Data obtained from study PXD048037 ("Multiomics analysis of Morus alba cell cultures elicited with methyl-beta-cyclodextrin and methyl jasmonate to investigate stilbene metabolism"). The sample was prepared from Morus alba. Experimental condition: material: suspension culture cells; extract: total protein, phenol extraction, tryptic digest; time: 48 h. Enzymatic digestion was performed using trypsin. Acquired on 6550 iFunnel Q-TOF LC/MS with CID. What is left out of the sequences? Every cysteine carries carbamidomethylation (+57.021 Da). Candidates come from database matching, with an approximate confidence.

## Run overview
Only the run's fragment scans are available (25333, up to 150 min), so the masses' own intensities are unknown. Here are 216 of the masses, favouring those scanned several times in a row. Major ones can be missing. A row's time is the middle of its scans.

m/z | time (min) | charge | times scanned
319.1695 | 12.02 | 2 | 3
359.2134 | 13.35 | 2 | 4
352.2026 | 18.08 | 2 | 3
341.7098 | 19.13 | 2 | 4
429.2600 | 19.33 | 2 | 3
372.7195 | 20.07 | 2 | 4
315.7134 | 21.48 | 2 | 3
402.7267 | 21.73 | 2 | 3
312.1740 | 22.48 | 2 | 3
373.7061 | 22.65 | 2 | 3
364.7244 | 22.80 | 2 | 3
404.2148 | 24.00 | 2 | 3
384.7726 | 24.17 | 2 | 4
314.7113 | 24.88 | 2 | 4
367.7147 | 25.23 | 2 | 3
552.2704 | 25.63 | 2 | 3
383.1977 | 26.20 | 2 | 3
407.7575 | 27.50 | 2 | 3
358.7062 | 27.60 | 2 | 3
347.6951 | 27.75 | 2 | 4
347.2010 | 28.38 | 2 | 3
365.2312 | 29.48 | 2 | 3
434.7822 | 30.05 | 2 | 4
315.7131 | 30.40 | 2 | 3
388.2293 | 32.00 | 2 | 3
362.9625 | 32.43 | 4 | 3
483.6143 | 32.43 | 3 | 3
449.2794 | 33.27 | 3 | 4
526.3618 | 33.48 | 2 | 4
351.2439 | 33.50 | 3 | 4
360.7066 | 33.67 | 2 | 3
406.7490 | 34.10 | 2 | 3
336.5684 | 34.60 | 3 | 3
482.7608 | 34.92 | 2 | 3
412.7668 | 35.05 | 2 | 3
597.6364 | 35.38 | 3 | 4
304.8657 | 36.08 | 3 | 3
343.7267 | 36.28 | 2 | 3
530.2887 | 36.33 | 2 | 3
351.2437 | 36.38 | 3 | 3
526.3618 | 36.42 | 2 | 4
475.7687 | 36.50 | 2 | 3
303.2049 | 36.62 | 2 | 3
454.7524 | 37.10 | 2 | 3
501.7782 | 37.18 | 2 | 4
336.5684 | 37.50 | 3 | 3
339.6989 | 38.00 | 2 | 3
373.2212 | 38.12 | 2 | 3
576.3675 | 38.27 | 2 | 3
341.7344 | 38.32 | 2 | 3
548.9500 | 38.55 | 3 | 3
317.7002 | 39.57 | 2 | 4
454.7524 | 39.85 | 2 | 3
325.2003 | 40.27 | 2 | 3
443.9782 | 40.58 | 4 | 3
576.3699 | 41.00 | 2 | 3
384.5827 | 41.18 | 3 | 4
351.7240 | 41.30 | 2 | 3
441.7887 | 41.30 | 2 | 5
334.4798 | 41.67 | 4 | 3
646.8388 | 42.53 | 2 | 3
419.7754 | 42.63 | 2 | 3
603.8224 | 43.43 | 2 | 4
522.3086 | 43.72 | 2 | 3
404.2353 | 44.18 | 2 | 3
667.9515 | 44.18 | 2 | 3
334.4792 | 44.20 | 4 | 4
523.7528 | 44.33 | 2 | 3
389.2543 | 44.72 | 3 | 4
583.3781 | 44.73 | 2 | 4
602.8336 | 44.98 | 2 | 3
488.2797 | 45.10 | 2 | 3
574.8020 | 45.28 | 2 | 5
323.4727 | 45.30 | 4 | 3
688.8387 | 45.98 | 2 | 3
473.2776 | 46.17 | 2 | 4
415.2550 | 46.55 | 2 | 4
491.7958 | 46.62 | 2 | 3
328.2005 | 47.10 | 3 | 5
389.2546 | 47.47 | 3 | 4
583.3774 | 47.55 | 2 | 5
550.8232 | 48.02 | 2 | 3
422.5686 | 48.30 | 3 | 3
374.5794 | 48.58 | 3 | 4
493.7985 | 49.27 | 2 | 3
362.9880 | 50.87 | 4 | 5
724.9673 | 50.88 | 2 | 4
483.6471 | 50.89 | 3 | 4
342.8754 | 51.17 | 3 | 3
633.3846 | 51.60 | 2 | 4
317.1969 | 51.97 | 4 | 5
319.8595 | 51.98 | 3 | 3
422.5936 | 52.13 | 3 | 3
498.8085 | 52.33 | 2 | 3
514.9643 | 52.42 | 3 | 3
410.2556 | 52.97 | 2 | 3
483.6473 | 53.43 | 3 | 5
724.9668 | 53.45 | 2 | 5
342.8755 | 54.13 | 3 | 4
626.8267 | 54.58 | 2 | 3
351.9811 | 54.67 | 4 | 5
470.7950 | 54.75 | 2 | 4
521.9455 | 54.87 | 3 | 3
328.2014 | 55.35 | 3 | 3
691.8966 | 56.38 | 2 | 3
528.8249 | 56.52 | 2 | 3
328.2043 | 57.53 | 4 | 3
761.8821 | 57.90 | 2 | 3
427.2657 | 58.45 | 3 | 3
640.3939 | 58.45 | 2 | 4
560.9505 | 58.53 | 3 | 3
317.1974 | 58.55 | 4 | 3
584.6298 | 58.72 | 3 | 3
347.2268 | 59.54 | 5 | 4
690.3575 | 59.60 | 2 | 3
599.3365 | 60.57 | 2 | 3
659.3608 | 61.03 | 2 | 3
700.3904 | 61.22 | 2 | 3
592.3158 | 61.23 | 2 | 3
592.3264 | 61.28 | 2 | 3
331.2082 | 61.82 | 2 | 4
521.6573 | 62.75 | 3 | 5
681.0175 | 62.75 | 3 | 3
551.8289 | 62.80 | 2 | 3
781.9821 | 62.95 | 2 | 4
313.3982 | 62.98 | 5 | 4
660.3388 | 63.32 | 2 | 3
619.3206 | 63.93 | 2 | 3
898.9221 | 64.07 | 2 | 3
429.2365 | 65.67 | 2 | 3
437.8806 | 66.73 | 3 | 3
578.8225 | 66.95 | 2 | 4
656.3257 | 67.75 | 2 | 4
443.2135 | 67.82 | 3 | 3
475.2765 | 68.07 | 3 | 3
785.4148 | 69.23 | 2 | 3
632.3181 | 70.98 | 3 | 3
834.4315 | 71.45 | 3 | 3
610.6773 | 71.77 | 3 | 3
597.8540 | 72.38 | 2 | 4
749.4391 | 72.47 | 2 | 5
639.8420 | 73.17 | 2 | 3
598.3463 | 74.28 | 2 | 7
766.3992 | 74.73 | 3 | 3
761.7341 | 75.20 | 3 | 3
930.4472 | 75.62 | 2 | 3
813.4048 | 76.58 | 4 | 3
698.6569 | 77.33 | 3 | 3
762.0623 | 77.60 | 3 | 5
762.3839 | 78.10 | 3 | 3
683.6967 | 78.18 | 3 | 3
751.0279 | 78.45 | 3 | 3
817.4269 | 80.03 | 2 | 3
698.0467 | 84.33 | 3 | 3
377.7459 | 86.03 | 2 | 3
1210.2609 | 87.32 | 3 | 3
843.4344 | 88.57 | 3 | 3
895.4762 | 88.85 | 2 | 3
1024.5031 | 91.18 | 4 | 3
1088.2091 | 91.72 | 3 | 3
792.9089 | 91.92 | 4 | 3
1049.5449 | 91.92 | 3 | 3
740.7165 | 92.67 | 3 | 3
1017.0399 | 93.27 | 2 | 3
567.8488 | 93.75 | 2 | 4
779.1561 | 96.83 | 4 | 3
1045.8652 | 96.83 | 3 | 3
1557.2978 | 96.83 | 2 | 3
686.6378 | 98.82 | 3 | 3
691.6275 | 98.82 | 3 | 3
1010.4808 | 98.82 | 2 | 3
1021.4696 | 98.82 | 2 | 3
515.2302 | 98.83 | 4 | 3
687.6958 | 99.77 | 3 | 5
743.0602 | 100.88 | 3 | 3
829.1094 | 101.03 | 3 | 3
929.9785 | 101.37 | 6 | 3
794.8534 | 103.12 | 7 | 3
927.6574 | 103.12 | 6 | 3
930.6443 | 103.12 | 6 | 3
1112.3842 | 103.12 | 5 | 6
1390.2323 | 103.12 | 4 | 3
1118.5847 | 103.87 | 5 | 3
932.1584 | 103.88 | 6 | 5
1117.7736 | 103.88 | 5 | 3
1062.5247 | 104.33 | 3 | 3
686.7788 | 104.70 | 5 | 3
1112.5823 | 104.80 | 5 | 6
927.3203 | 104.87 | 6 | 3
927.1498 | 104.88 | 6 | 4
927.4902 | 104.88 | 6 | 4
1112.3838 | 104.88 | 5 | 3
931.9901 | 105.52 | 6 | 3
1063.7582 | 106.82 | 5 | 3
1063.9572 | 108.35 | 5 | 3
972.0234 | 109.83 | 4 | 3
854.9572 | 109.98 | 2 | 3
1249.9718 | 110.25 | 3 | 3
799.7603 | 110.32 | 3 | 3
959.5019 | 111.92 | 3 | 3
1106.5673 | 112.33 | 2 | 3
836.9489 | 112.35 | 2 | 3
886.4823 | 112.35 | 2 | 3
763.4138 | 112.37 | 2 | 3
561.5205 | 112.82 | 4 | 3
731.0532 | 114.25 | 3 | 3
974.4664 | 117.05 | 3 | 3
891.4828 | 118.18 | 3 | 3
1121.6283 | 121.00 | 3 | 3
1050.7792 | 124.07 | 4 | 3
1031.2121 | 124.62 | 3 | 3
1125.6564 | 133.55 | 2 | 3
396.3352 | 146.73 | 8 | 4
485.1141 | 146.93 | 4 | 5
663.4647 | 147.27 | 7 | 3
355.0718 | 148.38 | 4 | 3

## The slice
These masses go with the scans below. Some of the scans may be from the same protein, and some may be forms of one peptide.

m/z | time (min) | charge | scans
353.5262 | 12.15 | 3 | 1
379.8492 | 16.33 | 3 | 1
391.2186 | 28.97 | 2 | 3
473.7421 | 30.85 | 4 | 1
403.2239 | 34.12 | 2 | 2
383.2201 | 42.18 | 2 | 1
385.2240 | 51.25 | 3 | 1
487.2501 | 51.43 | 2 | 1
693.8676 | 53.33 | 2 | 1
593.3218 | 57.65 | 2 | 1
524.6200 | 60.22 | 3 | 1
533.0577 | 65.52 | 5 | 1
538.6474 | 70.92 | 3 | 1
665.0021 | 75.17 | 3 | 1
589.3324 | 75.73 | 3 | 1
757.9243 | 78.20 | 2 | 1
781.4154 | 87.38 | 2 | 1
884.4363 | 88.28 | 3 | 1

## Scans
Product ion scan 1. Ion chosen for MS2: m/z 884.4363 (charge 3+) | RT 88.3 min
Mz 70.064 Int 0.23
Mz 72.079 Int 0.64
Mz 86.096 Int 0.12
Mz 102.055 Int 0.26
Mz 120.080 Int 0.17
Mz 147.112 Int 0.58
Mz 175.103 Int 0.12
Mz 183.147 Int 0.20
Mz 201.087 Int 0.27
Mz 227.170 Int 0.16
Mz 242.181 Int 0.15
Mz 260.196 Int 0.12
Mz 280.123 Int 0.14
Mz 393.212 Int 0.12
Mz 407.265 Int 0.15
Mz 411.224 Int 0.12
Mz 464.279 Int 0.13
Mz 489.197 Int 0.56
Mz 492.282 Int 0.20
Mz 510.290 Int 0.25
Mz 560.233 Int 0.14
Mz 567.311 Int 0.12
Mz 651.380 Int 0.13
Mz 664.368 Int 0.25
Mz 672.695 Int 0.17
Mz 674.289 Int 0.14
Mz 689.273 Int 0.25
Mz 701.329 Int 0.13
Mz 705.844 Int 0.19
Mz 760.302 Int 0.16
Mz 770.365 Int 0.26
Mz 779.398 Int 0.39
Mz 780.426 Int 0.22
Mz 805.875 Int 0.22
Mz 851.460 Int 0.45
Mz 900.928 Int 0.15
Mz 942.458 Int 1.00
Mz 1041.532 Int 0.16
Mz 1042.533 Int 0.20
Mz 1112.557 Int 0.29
Peak annotations: no assignments
Suggested sequence: no reliable match

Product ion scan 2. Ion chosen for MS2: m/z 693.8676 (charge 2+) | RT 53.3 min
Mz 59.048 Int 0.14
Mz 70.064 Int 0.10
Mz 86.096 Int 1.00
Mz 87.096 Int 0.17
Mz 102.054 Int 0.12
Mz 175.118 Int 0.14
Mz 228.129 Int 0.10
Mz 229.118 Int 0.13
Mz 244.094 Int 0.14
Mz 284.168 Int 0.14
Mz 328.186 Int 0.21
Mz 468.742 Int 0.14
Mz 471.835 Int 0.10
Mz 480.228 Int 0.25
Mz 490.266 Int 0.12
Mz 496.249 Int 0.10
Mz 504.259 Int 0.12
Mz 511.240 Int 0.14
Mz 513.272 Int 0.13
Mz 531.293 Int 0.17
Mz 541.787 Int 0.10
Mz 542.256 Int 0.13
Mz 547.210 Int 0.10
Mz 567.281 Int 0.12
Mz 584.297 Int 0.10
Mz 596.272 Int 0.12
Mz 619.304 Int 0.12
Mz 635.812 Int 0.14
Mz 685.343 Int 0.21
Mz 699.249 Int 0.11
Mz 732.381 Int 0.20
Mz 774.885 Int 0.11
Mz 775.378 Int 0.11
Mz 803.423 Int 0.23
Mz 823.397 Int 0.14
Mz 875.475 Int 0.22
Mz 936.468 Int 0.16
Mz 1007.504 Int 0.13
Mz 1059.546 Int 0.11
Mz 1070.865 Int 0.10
Peak annotations:
- 175.118: y(1)
- 490.266: y(4)
- 619.304: y(5)
- 732.381: y(6)
- 803.423: y(7)
- 1059.546: y(10)
- 229.118: b(2)
- 328.186: b(3)
- 513.272: b(5)
- 584.297: b(6)
- 635.812: y(12)-NH3++
- 496.249: b(5)-NH3
- 567.281: b(6)-NH3
- 685.343: precursor-NH3++
- 86.096: imm. L/I
- 102.054: imm. E
Suggested sequence: VEVANAAIESLDR (confidence 0.99)
Protein: Dynamin-related protein 5A (L484_002239, W9RMA5, Morus notabilis)

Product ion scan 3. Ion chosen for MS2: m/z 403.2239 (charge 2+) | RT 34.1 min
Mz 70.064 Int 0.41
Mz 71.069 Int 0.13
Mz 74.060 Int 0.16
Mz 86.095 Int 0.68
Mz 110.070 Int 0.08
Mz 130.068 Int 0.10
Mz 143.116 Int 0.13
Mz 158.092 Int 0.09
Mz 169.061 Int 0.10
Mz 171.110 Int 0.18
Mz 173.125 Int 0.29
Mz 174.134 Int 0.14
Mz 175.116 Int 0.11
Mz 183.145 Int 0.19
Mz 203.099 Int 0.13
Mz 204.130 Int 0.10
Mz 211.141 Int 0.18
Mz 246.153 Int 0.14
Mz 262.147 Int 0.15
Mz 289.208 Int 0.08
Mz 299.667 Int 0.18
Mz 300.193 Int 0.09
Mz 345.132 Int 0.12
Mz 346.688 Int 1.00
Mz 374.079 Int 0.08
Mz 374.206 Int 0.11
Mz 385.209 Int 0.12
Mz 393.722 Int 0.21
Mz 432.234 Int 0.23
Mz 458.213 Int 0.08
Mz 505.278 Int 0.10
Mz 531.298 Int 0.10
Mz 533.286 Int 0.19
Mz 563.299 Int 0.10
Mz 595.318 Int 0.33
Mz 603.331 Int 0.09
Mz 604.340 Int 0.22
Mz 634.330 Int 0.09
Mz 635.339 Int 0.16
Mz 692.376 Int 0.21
Peak annotations:
- 175.116: y(1)
- 246.153: y(2)
- 432.234: y(3)
- 533.286: y(4)
- 634.330: y(5)
- 374.206: y(6)++
- 171.110: b(2)
- 158.092: y(1)-NH3
- 143.116: a(2)
- 86.095: imm. L/I
- 635.339: y(5) isotope
Suggested sequence: GLTTWAR via the M+1 peak (confidence 0.98)
Protein: Uncharacterized protein (L484_004794, W9RYL9, Morus notabilis)

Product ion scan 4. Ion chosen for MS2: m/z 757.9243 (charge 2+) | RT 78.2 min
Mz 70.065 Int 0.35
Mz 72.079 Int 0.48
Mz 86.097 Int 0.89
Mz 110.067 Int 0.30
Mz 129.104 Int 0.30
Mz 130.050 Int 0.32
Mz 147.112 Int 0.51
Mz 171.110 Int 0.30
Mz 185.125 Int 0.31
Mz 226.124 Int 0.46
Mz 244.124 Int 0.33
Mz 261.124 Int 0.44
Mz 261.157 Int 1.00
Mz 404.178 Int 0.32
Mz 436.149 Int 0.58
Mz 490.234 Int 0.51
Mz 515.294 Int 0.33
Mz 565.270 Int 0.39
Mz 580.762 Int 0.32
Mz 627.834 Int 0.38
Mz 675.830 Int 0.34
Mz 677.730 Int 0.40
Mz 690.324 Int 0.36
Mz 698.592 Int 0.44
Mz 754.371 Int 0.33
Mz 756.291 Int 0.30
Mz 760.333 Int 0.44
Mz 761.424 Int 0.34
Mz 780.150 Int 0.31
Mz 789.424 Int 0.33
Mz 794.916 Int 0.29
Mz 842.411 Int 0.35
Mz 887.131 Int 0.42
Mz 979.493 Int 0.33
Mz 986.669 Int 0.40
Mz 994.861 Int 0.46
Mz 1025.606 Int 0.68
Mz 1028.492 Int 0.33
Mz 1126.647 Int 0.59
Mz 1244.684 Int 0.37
Peak annotations:
- 147.112: y(1)
- 261.157: y(2)
- 1025.606: y(9)
- 1126.647: y(10)
- 261.124: b(2)
- 490.234: b(5)
- 129.104: y(1)-H2O
- 70.065: imm. P
- 72.079: imm. V
- 86.097: imm. L/I
Suggested sequence: YPAGTPLAWVVVNK (confidence 0.90)
Protein: Uncharacterized protein (L484_004794, W9RYL9, Morus notabilis)

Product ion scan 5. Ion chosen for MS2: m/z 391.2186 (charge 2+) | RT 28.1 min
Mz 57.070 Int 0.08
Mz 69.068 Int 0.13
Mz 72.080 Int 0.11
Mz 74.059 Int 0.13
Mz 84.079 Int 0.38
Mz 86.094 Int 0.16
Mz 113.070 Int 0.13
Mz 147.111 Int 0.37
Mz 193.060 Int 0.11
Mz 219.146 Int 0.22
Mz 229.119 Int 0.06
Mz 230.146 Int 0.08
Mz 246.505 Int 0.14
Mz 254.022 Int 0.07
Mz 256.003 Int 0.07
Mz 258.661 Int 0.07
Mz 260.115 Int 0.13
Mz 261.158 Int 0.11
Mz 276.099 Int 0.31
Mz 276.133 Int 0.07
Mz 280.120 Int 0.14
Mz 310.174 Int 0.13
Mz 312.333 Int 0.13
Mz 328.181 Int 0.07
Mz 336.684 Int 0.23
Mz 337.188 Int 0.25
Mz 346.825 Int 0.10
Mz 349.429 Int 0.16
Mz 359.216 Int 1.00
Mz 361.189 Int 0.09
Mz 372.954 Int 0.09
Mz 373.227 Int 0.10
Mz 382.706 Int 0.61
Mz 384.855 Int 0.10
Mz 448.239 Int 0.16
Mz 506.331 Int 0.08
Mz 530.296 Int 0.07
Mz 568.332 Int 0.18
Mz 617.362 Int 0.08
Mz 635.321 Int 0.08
Peak annotations:
- 147.111: y(1)
- 506.331: y(4)
- 276.099: b(3)
- 635.321: b(6)
- 617.362: y(6)-NH3
- 359.216: precursor-CH4SO++
- 382.706: precursor-NH3++
- 276.133: int. AGF
- 72.080: imm. V
- 86.094: imm. L/I
Suggested sequence: M(+15.99)AGFLVK (confidence 0.65)
Protein: Fatty acid amide hydrolase (L484_022289, W9SEA8, Morus notabilis), if the peptide is right

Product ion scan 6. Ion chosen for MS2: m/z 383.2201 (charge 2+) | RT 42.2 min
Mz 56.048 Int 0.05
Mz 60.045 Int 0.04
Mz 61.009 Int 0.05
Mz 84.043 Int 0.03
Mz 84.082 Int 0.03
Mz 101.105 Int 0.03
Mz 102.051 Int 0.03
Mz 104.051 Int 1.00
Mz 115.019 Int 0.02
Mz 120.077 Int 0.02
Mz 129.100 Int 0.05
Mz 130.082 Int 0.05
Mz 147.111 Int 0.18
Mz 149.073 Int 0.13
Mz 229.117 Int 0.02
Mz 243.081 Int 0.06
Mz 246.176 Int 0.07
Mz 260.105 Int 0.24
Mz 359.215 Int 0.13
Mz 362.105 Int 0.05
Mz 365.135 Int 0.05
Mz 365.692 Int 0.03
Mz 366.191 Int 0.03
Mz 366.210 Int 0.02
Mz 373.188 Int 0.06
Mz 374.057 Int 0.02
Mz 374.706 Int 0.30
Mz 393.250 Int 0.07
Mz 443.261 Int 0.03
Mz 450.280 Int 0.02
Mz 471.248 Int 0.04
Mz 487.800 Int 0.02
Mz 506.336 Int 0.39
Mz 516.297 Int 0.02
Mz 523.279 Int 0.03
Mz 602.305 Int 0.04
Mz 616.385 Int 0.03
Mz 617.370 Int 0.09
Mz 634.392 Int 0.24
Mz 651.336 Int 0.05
Peak annotations:
- 147.111: y(1)
- 246.176: y(2)
- 506.336: y(4)
- 634.392: y(6)
- 260.105: b(3)
- 617.370: y(6)-NH3
- 374.706: precursor-NH3++
- 84.082: imm. K-NH3
- 104.051: imm. M
Suggested sequence: MAGFLVK (confidence 0.80)
Protein: Fatty acid amide hydrolase (L484_022289, W9SEA8, Morus notabilis), if the peptide is right

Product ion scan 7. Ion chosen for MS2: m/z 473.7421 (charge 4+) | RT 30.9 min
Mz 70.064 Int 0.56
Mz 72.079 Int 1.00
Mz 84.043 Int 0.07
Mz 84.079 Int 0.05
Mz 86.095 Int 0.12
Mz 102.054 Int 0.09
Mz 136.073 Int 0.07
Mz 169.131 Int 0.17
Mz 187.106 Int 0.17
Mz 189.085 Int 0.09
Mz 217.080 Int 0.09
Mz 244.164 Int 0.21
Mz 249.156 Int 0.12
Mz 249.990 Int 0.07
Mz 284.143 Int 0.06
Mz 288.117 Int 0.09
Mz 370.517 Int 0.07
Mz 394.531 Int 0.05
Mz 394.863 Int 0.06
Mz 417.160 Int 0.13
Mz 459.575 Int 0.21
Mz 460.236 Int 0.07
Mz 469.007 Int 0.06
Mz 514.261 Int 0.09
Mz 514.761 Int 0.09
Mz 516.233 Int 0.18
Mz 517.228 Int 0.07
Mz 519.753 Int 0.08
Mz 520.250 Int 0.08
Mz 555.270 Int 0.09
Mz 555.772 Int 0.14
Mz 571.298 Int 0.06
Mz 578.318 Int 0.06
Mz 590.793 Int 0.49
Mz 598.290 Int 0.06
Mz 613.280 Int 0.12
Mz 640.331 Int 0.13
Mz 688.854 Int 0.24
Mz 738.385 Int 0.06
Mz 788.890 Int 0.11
Peak annotations:
- 244.164: y(2)
- 738.385: y(6)
- 519.753: y(8)++
- 555.270: y(9)++
- 370.517: y(9)+++
- 590.793: y(10)++
- 640.331: y(11)++
- 688.854: y(12)++
- 459.575: y(12)+++
- 187.106: b(2)
- 288.117: int. SEA
- 70.064: imm. P
- 72.079: imm. V
- 102.054: imm. E
- 136.073: imm. Y
- 520.250: y(8)++ isotope
- 555.772: y(9)++ isotope
Suggested sequence: VSEAQPVAAYHHVEEPK via the M+1 peak (confidence 0.90) / VSEAQ(+0.98)PVAAYHHVEEPK (confidence 0.10)
Deamidation and a 13C precursor both add about 1 Da.
Protein: Dehydrin ERD10 (L484_011671, W9RF95, Morus notabilis)

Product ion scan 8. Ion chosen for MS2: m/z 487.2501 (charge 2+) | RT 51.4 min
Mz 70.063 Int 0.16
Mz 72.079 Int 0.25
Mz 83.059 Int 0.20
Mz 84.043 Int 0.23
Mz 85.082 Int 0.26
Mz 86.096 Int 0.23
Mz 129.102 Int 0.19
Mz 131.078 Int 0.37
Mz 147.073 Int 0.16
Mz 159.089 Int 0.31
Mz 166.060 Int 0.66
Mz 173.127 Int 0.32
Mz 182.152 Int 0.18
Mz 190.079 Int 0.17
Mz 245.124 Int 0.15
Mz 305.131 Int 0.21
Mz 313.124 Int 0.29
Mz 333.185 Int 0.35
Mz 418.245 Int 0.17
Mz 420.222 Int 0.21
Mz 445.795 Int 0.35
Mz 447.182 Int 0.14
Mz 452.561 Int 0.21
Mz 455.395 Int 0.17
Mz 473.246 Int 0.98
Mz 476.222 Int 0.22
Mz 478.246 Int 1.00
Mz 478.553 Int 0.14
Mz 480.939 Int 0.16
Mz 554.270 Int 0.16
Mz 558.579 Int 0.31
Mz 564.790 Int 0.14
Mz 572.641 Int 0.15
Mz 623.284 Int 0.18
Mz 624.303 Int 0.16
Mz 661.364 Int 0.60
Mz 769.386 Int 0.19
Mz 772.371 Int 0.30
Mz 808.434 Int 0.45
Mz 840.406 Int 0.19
Peak annotations:
- 420.222: y(3)
- 661.364: y(5)
- 808.434: y(6)
- 166.060: b(1)
- 554.270: b(4)
- 129.102: y(1)-H2O
- 478.246: precursor-H2O++
- 84.043: imm. Q-NH3
- 86.096: imm. L/I
- 159.089: imm. W
Suggested sequence: (+27.99)-HFLQSWK (confidence 0.80)
Protein: 4,5-DOPA dioxygenase extradiol-like protein (L484_012676, W9QMN9, Morus notabilis), if the peptide is right

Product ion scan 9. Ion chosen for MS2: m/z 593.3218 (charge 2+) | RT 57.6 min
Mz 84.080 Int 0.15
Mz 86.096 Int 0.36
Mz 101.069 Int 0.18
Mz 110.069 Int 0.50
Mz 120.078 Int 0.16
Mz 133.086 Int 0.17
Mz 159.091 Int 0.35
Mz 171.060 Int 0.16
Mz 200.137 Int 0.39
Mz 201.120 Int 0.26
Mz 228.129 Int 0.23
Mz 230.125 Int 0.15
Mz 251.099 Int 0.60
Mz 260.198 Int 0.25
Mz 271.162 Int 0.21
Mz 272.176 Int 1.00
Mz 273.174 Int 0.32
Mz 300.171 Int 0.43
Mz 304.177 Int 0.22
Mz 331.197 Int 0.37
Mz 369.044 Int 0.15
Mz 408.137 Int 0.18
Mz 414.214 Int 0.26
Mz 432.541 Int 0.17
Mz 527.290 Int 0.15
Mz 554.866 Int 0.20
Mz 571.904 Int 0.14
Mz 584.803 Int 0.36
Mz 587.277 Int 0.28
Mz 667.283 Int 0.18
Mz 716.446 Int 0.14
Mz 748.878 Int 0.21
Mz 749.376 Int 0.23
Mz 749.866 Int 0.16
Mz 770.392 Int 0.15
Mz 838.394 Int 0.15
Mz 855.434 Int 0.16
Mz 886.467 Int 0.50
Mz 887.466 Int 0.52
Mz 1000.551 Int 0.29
Peak annotations:
- 331.197: y(3)
- 886.467: y(8)
- 300.171: b(2)
- 414.214: b(3)
- 855.434: b(7)
- 272.176: a(2)
- 584.803: precursor-NH3++
- 84.080: imm. K-NH3
- 86.096: imm. L/I
- 159.091: imm. W
- 887.466: y(8) isotope
Suggested sequence: WINLNVDPSK (confidence 0.90)
Protein: Uncharacterized protein (L484_004794, W9RYL9, Morus notabilis)

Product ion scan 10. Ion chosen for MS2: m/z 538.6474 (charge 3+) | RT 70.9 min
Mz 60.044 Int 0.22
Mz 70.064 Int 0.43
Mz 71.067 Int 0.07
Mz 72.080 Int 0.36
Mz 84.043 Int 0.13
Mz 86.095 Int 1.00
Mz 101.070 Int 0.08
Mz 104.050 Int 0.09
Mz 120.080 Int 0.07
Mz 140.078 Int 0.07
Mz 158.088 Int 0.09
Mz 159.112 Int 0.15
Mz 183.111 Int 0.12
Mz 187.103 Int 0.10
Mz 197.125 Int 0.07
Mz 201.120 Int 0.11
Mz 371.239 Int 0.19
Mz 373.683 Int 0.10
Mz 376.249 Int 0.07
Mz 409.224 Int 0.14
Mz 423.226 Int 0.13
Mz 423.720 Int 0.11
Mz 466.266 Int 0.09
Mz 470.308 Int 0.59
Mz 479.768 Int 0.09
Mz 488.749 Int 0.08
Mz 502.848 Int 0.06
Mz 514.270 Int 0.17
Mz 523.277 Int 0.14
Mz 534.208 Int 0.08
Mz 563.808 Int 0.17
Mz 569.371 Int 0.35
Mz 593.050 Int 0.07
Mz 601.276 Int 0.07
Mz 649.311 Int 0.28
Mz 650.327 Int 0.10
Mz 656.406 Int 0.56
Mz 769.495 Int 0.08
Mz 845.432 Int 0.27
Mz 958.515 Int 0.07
Peak annotations: no assignments
Suggested sequence: unassigned

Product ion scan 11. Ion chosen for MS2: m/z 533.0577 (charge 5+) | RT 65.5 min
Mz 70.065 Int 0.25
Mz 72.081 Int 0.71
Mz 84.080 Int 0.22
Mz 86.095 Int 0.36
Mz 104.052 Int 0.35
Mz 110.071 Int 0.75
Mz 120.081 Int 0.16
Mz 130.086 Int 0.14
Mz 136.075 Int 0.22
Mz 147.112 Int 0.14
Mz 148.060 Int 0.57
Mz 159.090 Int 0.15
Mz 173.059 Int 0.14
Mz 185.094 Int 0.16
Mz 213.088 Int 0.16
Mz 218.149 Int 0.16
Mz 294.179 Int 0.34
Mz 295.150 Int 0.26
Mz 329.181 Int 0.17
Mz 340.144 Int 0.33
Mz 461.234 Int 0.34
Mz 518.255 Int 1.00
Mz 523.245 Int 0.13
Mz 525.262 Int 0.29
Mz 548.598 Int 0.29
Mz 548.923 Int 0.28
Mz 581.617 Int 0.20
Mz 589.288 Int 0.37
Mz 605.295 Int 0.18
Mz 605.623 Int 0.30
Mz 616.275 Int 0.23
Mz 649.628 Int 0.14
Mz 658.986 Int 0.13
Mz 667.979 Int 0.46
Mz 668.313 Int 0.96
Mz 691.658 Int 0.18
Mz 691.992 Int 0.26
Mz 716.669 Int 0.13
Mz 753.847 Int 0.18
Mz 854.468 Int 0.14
Peak annotations: no assignments
Suggested sequence: unidentified

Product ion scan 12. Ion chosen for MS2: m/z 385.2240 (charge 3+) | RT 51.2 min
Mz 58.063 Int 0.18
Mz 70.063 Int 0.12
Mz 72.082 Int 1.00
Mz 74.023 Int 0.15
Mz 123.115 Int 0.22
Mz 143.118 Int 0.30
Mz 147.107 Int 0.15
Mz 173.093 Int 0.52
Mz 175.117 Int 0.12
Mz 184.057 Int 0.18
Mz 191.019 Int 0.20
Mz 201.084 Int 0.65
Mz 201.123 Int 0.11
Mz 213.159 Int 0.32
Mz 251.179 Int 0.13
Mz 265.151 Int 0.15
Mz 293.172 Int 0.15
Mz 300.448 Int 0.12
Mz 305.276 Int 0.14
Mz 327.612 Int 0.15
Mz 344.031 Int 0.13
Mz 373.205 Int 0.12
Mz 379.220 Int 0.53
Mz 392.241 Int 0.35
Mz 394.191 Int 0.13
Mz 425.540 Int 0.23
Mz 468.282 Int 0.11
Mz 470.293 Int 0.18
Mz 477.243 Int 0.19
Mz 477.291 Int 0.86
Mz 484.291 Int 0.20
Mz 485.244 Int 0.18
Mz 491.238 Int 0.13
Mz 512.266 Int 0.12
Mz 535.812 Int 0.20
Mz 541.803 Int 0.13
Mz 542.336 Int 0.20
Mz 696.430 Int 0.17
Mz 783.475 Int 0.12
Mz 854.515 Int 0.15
Peak annotations:
- 484.291: y(4)
- 696.430: y(6)
- 783.475: y(7)
- 392.241: y(7)++
- 854.515: y(8)
- 477.291: y(9)++
- 541.803: y(10)++
- 201.084: b(2)
- 468.282: y(9)-H2O++
- 173.093: a(2)
- 379.220: precursor-H2O+++
- 201.123: int. LS
- 213.159: int. VL
- 72.082: imm. V
Suggested sequence: AEVASVLSHLK (confidence 0.99)
Protein: Uncharacterized protein (L484_002346, W9RR71, Morus notabilis)

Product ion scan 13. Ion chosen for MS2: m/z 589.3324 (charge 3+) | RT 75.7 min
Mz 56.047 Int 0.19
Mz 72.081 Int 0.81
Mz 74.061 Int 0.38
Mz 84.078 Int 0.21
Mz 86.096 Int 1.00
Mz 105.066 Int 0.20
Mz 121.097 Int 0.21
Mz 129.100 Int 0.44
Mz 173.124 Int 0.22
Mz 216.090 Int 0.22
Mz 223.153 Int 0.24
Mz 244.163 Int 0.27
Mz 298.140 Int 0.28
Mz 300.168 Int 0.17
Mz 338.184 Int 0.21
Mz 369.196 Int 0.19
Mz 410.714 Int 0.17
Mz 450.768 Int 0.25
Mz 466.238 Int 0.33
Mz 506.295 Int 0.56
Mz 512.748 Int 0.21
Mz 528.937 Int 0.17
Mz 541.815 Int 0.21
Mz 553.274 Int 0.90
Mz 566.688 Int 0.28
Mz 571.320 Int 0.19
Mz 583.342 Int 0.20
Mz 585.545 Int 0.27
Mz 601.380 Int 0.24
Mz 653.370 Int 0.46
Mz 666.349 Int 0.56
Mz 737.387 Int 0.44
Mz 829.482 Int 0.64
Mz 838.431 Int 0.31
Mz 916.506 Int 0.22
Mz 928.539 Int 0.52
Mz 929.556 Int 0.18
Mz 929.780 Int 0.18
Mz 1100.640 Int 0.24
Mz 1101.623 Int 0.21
Peak annotations:
- 338.184: y(2)
- 466.238: y(3)
- 553.274: y(4)
- 666.349: y(5)
- 737.387: y(6)
- 369.196: y(6)++
- 838.431: y(7)
- 601.380: b(5)
- 829.482: b(7)
- 928.539: b(8)
- 1100.640: b(10)
- 410.714: y(7)-H2O++
- 105.066: b(2)-NH3++
- 506.295: b(9)-H2O++
- 541.815: b(10)-H2O++
- 72.081: imm. V
- 86.096: imm. L/I
Suggested sequence: KPVYLLDVTALSQYR (confidence 0.99)
Protein: Uncharacterized protein (L484_004794, W9RYL9, Morus notabilis)

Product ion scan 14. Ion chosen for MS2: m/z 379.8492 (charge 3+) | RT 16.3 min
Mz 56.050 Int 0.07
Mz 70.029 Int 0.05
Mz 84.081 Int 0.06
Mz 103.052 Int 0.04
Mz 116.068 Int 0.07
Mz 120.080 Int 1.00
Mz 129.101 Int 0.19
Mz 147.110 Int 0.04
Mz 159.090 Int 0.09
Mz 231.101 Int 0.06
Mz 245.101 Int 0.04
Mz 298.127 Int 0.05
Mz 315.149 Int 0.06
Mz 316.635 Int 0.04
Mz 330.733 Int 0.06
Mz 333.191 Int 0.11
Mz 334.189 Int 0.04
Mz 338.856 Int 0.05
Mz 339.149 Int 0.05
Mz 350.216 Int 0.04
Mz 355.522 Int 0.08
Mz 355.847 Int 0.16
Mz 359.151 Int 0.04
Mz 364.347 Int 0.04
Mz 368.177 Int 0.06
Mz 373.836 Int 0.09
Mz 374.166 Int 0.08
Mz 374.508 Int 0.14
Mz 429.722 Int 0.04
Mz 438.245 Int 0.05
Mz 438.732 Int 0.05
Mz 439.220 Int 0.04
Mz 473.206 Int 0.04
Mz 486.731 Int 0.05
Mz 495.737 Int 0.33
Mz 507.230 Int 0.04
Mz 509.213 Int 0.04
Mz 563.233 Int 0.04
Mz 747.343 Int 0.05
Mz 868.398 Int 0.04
Peak annotations:
- 147.110: y(1)
- 333.191: y(2)
- 747.343: y(6)
- 495.737: y(8)++
- 339.149: b(6)++
- 129.101: y(1)-H2O
- 486.731: y(8)-H2O++
- 245.101: b(4)-NH3++
- 84.081: imm. K-NH3
- 120.080: imm. F
- 159.090: imm. W
Suggested sequence: FDKDGNQWK (confidence 0.98)
Protein: Ran-binding protein 1-b-like protein (L484_007590, W9RUR3, Morus notabilis)

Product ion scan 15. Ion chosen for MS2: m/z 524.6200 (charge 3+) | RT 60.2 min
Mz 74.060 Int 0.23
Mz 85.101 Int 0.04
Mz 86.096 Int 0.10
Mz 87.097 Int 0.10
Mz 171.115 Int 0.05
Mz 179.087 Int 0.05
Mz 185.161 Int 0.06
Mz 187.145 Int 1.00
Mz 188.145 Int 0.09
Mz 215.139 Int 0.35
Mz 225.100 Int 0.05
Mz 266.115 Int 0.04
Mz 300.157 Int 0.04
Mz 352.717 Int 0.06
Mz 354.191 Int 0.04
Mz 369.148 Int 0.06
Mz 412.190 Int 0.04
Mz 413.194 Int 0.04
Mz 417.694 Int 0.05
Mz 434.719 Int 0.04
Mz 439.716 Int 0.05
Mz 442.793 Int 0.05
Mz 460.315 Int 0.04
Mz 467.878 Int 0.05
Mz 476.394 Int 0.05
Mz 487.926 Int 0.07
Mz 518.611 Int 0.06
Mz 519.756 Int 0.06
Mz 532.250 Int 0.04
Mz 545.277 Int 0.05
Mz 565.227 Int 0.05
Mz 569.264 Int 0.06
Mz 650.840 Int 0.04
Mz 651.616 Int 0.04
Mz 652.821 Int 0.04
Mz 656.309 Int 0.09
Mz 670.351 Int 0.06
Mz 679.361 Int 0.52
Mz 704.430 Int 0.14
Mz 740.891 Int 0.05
Peak annotations:
- 74.060: y(1)++
- 460.315: y(4)
- 704.430: y(6)
- 352.717: y(6)++
- 650.840: y(12)++
- 679.361: y(13)++
- 215.139: b(2)
- 434.719: b(9)++
- 670.351: y(13)-H2O++
- 187.145: a(2)
- 518.611: precursor-H2O+++
- 225.100: int. SH
- 369.148: int. GSSH
- 86.096: imm. L/I
Suggested sequence: TIGSSHAVDPFTVIK (confidence 0.25)
Protein: Mitochondrial outer membrane protein porin 4 (L484_001184, W9T279, Morus notabilis), if the peptide is right

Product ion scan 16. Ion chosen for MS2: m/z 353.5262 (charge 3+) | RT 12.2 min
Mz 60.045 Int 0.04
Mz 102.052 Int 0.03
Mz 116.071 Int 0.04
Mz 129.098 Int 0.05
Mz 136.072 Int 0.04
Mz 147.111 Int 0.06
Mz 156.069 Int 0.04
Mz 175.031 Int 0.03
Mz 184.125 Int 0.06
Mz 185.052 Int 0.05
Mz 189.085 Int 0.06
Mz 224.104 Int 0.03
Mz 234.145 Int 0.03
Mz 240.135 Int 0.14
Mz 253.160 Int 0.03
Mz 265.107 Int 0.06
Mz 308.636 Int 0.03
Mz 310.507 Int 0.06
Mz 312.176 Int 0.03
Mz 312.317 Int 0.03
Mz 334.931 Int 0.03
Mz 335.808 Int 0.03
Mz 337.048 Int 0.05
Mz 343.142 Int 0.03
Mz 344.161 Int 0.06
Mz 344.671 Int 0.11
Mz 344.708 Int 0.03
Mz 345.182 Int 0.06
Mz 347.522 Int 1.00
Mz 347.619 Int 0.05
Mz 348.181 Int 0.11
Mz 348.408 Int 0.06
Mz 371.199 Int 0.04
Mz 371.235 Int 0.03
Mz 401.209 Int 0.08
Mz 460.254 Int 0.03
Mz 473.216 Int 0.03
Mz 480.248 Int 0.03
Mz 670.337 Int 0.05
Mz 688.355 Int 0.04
Peak annotations:
- 147.111: y(1)
- 234.145: y(2)
- 371.199: y(3)
- 344.671: y(6)++
- 401.209: y(7)++
- 310.507: y(8)+++
- 371.235: b(3)
- 688.355: b(6)
- 670.337: y(6)-H2O
- 240.135: b(2)-H2O
- 347.522: precursor-H2O+++
- 60.045: imm. S
- 136.072: imm. Y
Suggested sequence: EKLPGYHSK (confidence 0.95)
Protein: Dehydrin ERD10 (L484_011671, W9RF95, Morus notabilis)

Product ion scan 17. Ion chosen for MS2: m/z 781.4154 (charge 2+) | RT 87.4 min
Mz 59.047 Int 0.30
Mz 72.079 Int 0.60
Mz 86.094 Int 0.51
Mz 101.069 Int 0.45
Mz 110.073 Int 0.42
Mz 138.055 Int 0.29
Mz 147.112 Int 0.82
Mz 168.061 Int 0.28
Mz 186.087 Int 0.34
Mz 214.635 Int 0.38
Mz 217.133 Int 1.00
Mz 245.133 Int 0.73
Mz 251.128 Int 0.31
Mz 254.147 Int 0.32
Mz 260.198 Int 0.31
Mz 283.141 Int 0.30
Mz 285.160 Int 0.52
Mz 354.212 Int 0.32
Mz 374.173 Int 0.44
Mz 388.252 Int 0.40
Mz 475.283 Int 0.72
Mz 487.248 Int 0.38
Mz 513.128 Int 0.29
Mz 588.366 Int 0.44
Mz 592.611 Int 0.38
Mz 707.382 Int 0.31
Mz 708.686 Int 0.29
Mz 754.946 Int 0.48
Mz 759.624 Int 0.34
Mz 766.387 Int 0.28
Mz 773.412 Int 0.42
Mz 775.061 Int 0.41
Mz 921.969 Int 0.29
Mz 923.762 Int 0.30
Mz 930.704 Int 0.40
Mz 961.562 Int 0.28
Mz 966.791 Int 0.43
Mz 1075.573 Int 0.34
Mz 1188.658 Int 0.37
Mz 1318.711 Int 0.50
Peak annotations:
- 147.112: y(1)
- 260.198: y(2)
- 388.252: y(3)
- 475.283: y(4)
- 588.366: y(5)
- 1075.573: y(9)
- 1188.658: y(10)
- 245.133: b(2)
- 374.173: b(3)
- 487.248: b(4)
- 707.382: y(12)-NH3++
- 217.133: a(2)
- 86.094: imm. L/I
Suggested sequence: MIELNEMIISQLK (confidence 0.90)
Protein: Putative protease Do-like 14 (L484_006670, W9RQ48, Morus notabilis)

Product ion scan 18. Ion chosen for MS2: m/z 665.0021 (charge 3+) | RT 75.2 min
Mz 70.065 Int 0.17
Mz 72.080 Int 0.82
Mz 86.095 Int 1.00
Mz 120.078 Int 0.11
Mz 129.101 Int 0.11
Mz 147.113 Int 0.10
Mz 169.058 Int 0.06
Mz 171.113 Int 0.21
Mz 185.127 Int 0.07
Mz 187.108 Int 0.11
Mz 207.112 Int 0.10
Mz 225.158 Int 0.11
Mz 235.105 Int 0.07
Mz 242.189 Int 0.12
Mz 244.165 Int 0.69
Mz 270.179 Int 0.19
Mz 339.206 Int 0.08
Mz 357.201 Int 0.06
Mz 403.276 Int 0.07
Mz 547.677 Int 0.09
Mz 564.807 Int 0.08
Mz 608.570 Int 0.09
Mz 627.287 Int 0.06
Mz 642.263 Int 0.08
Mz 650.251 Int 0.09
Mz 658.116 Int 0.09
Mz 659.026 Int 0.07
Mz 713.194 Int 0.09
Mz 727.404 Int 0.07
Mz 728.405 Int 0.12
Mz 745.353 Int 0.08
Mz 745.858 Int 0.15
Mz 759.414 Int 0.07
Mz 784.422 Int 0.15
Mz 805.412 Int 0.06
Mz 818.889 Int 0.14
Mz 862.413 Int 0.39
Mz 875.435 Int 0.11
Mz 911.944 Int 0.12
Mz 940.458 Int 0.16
Peak annotations:
- 147.113: y(1)
- 244.165: y(2)
- 759.414: y(6)
- 564.807: y(9)++
- 745.353: y(12)++
- 818.889: y(13)++
- 862.413: y(14)++
- 911.944: y(15)++
- 940.458: y(16)++
- 171.113: b(2)
- 270.179: b(3)
- 875.435: b(15)++
- 129.101: y(1)-H2O
- 339.206: b(4)-H2O
- 242.189: a(3)
- 187.108: int. VS
- 207.112: int. SF-CO
- 235.105: int. SF
- 70.065: imm. P
- 72.080: imm. V
- 86.095: imm. L/I
- 120.078: imm. F
Suggested sequence: LGVSFDMDQIQMIRDPK (confidence 0.99)
Protein: 4-hydroxy-tetrahydrodipicolinate reductase (L484_016953, W9QQT4, Morus notabilis)

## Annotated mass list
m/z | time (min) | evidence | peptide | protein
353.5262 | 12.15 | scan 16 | EKLPGYHSK | Dehydrin ERD10 (W9RF95)
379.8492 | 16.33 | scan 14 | FDKDGNQWK | Ran-binding protein 1-b-like protein (W9RUR3)
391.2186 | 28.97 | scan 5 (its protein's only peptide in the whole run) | M(+15.99)AGFLVK (uncertain) | Fatty acid amide hydrolase (W9SEA8), if the peptide is right (rests on one peptide)
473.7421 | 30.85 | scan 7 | VSEAQPVAAYHHVEEPK via the M+1 peak | Dehydrin ERD10 (W9RF95)
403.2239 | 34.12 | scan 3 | GLTTWAR via the M+1 peak | Uncharacterized protein (W9RYL9)
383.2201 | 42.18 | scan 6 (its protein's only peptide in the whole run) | MAGFLVK (uncertain) | Fatty acid amide hydrolase (W9SEA8), if the peptide is right (rests on one peptide)
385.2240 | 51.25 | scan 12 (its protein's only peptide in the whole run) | AEVASVLSHLK | Uncharacterized protein (W9RR71) (rests on one peptide)
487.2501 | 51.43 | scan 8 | (+27.99)-HFLQSWK (uncertain) | 4,5-DOPA dioxygenase extradiol-like protein (W9QMN9), if the peptide is right
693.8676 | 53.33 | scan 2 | VEVANAAIESLDR | Dynamin-related protein 5A (W9RMA5)
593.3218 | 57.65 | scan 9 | WINLNVDPSK | Uncharacterized protein (W9RYL9)
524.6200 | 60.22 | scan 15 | TIGSSHAVDPFTVIK (only a guess) | Mitochondrial outer membrane protein porin 4 (W9T279), if the peptide is right
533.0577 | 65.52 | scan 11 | not assigned | -
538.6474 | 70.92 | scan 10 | not assigned | -
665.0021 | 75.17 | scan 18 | LGVSFDMDQIQMIRDPK | 4-hydroxy-tetrahydrodipicolinate reductase (W9QQT4)
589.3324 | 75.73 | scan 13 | KPVYLLDVTALSQYR | Uncharacterized protein (W9RYL9)
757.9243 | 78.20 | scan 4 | YPAGTPLAWVVVNK | Uncharacterized protein (W9RYL9)
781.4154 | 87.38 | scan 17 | MIELNEMIISQLK | Putative protease Do-like 14 (W9RQ48)
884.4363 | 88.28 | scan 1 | not assigned | -

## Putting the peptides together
- Scans 3, 4, 9 and 13: 4 peptides of Uncharacterized protein (L484_004794, W9RYL9, Morus notabilis). These scans cover residues 244-260, 297-310 and 317-331 of its 370 residues.
- Scans 7 and 16: 2 peptides of Dehydrin ERD10 (L484_011671, W9RF95, Morus notabilis). These scans cover residues 70-86 and 228-236 of its 252 residues.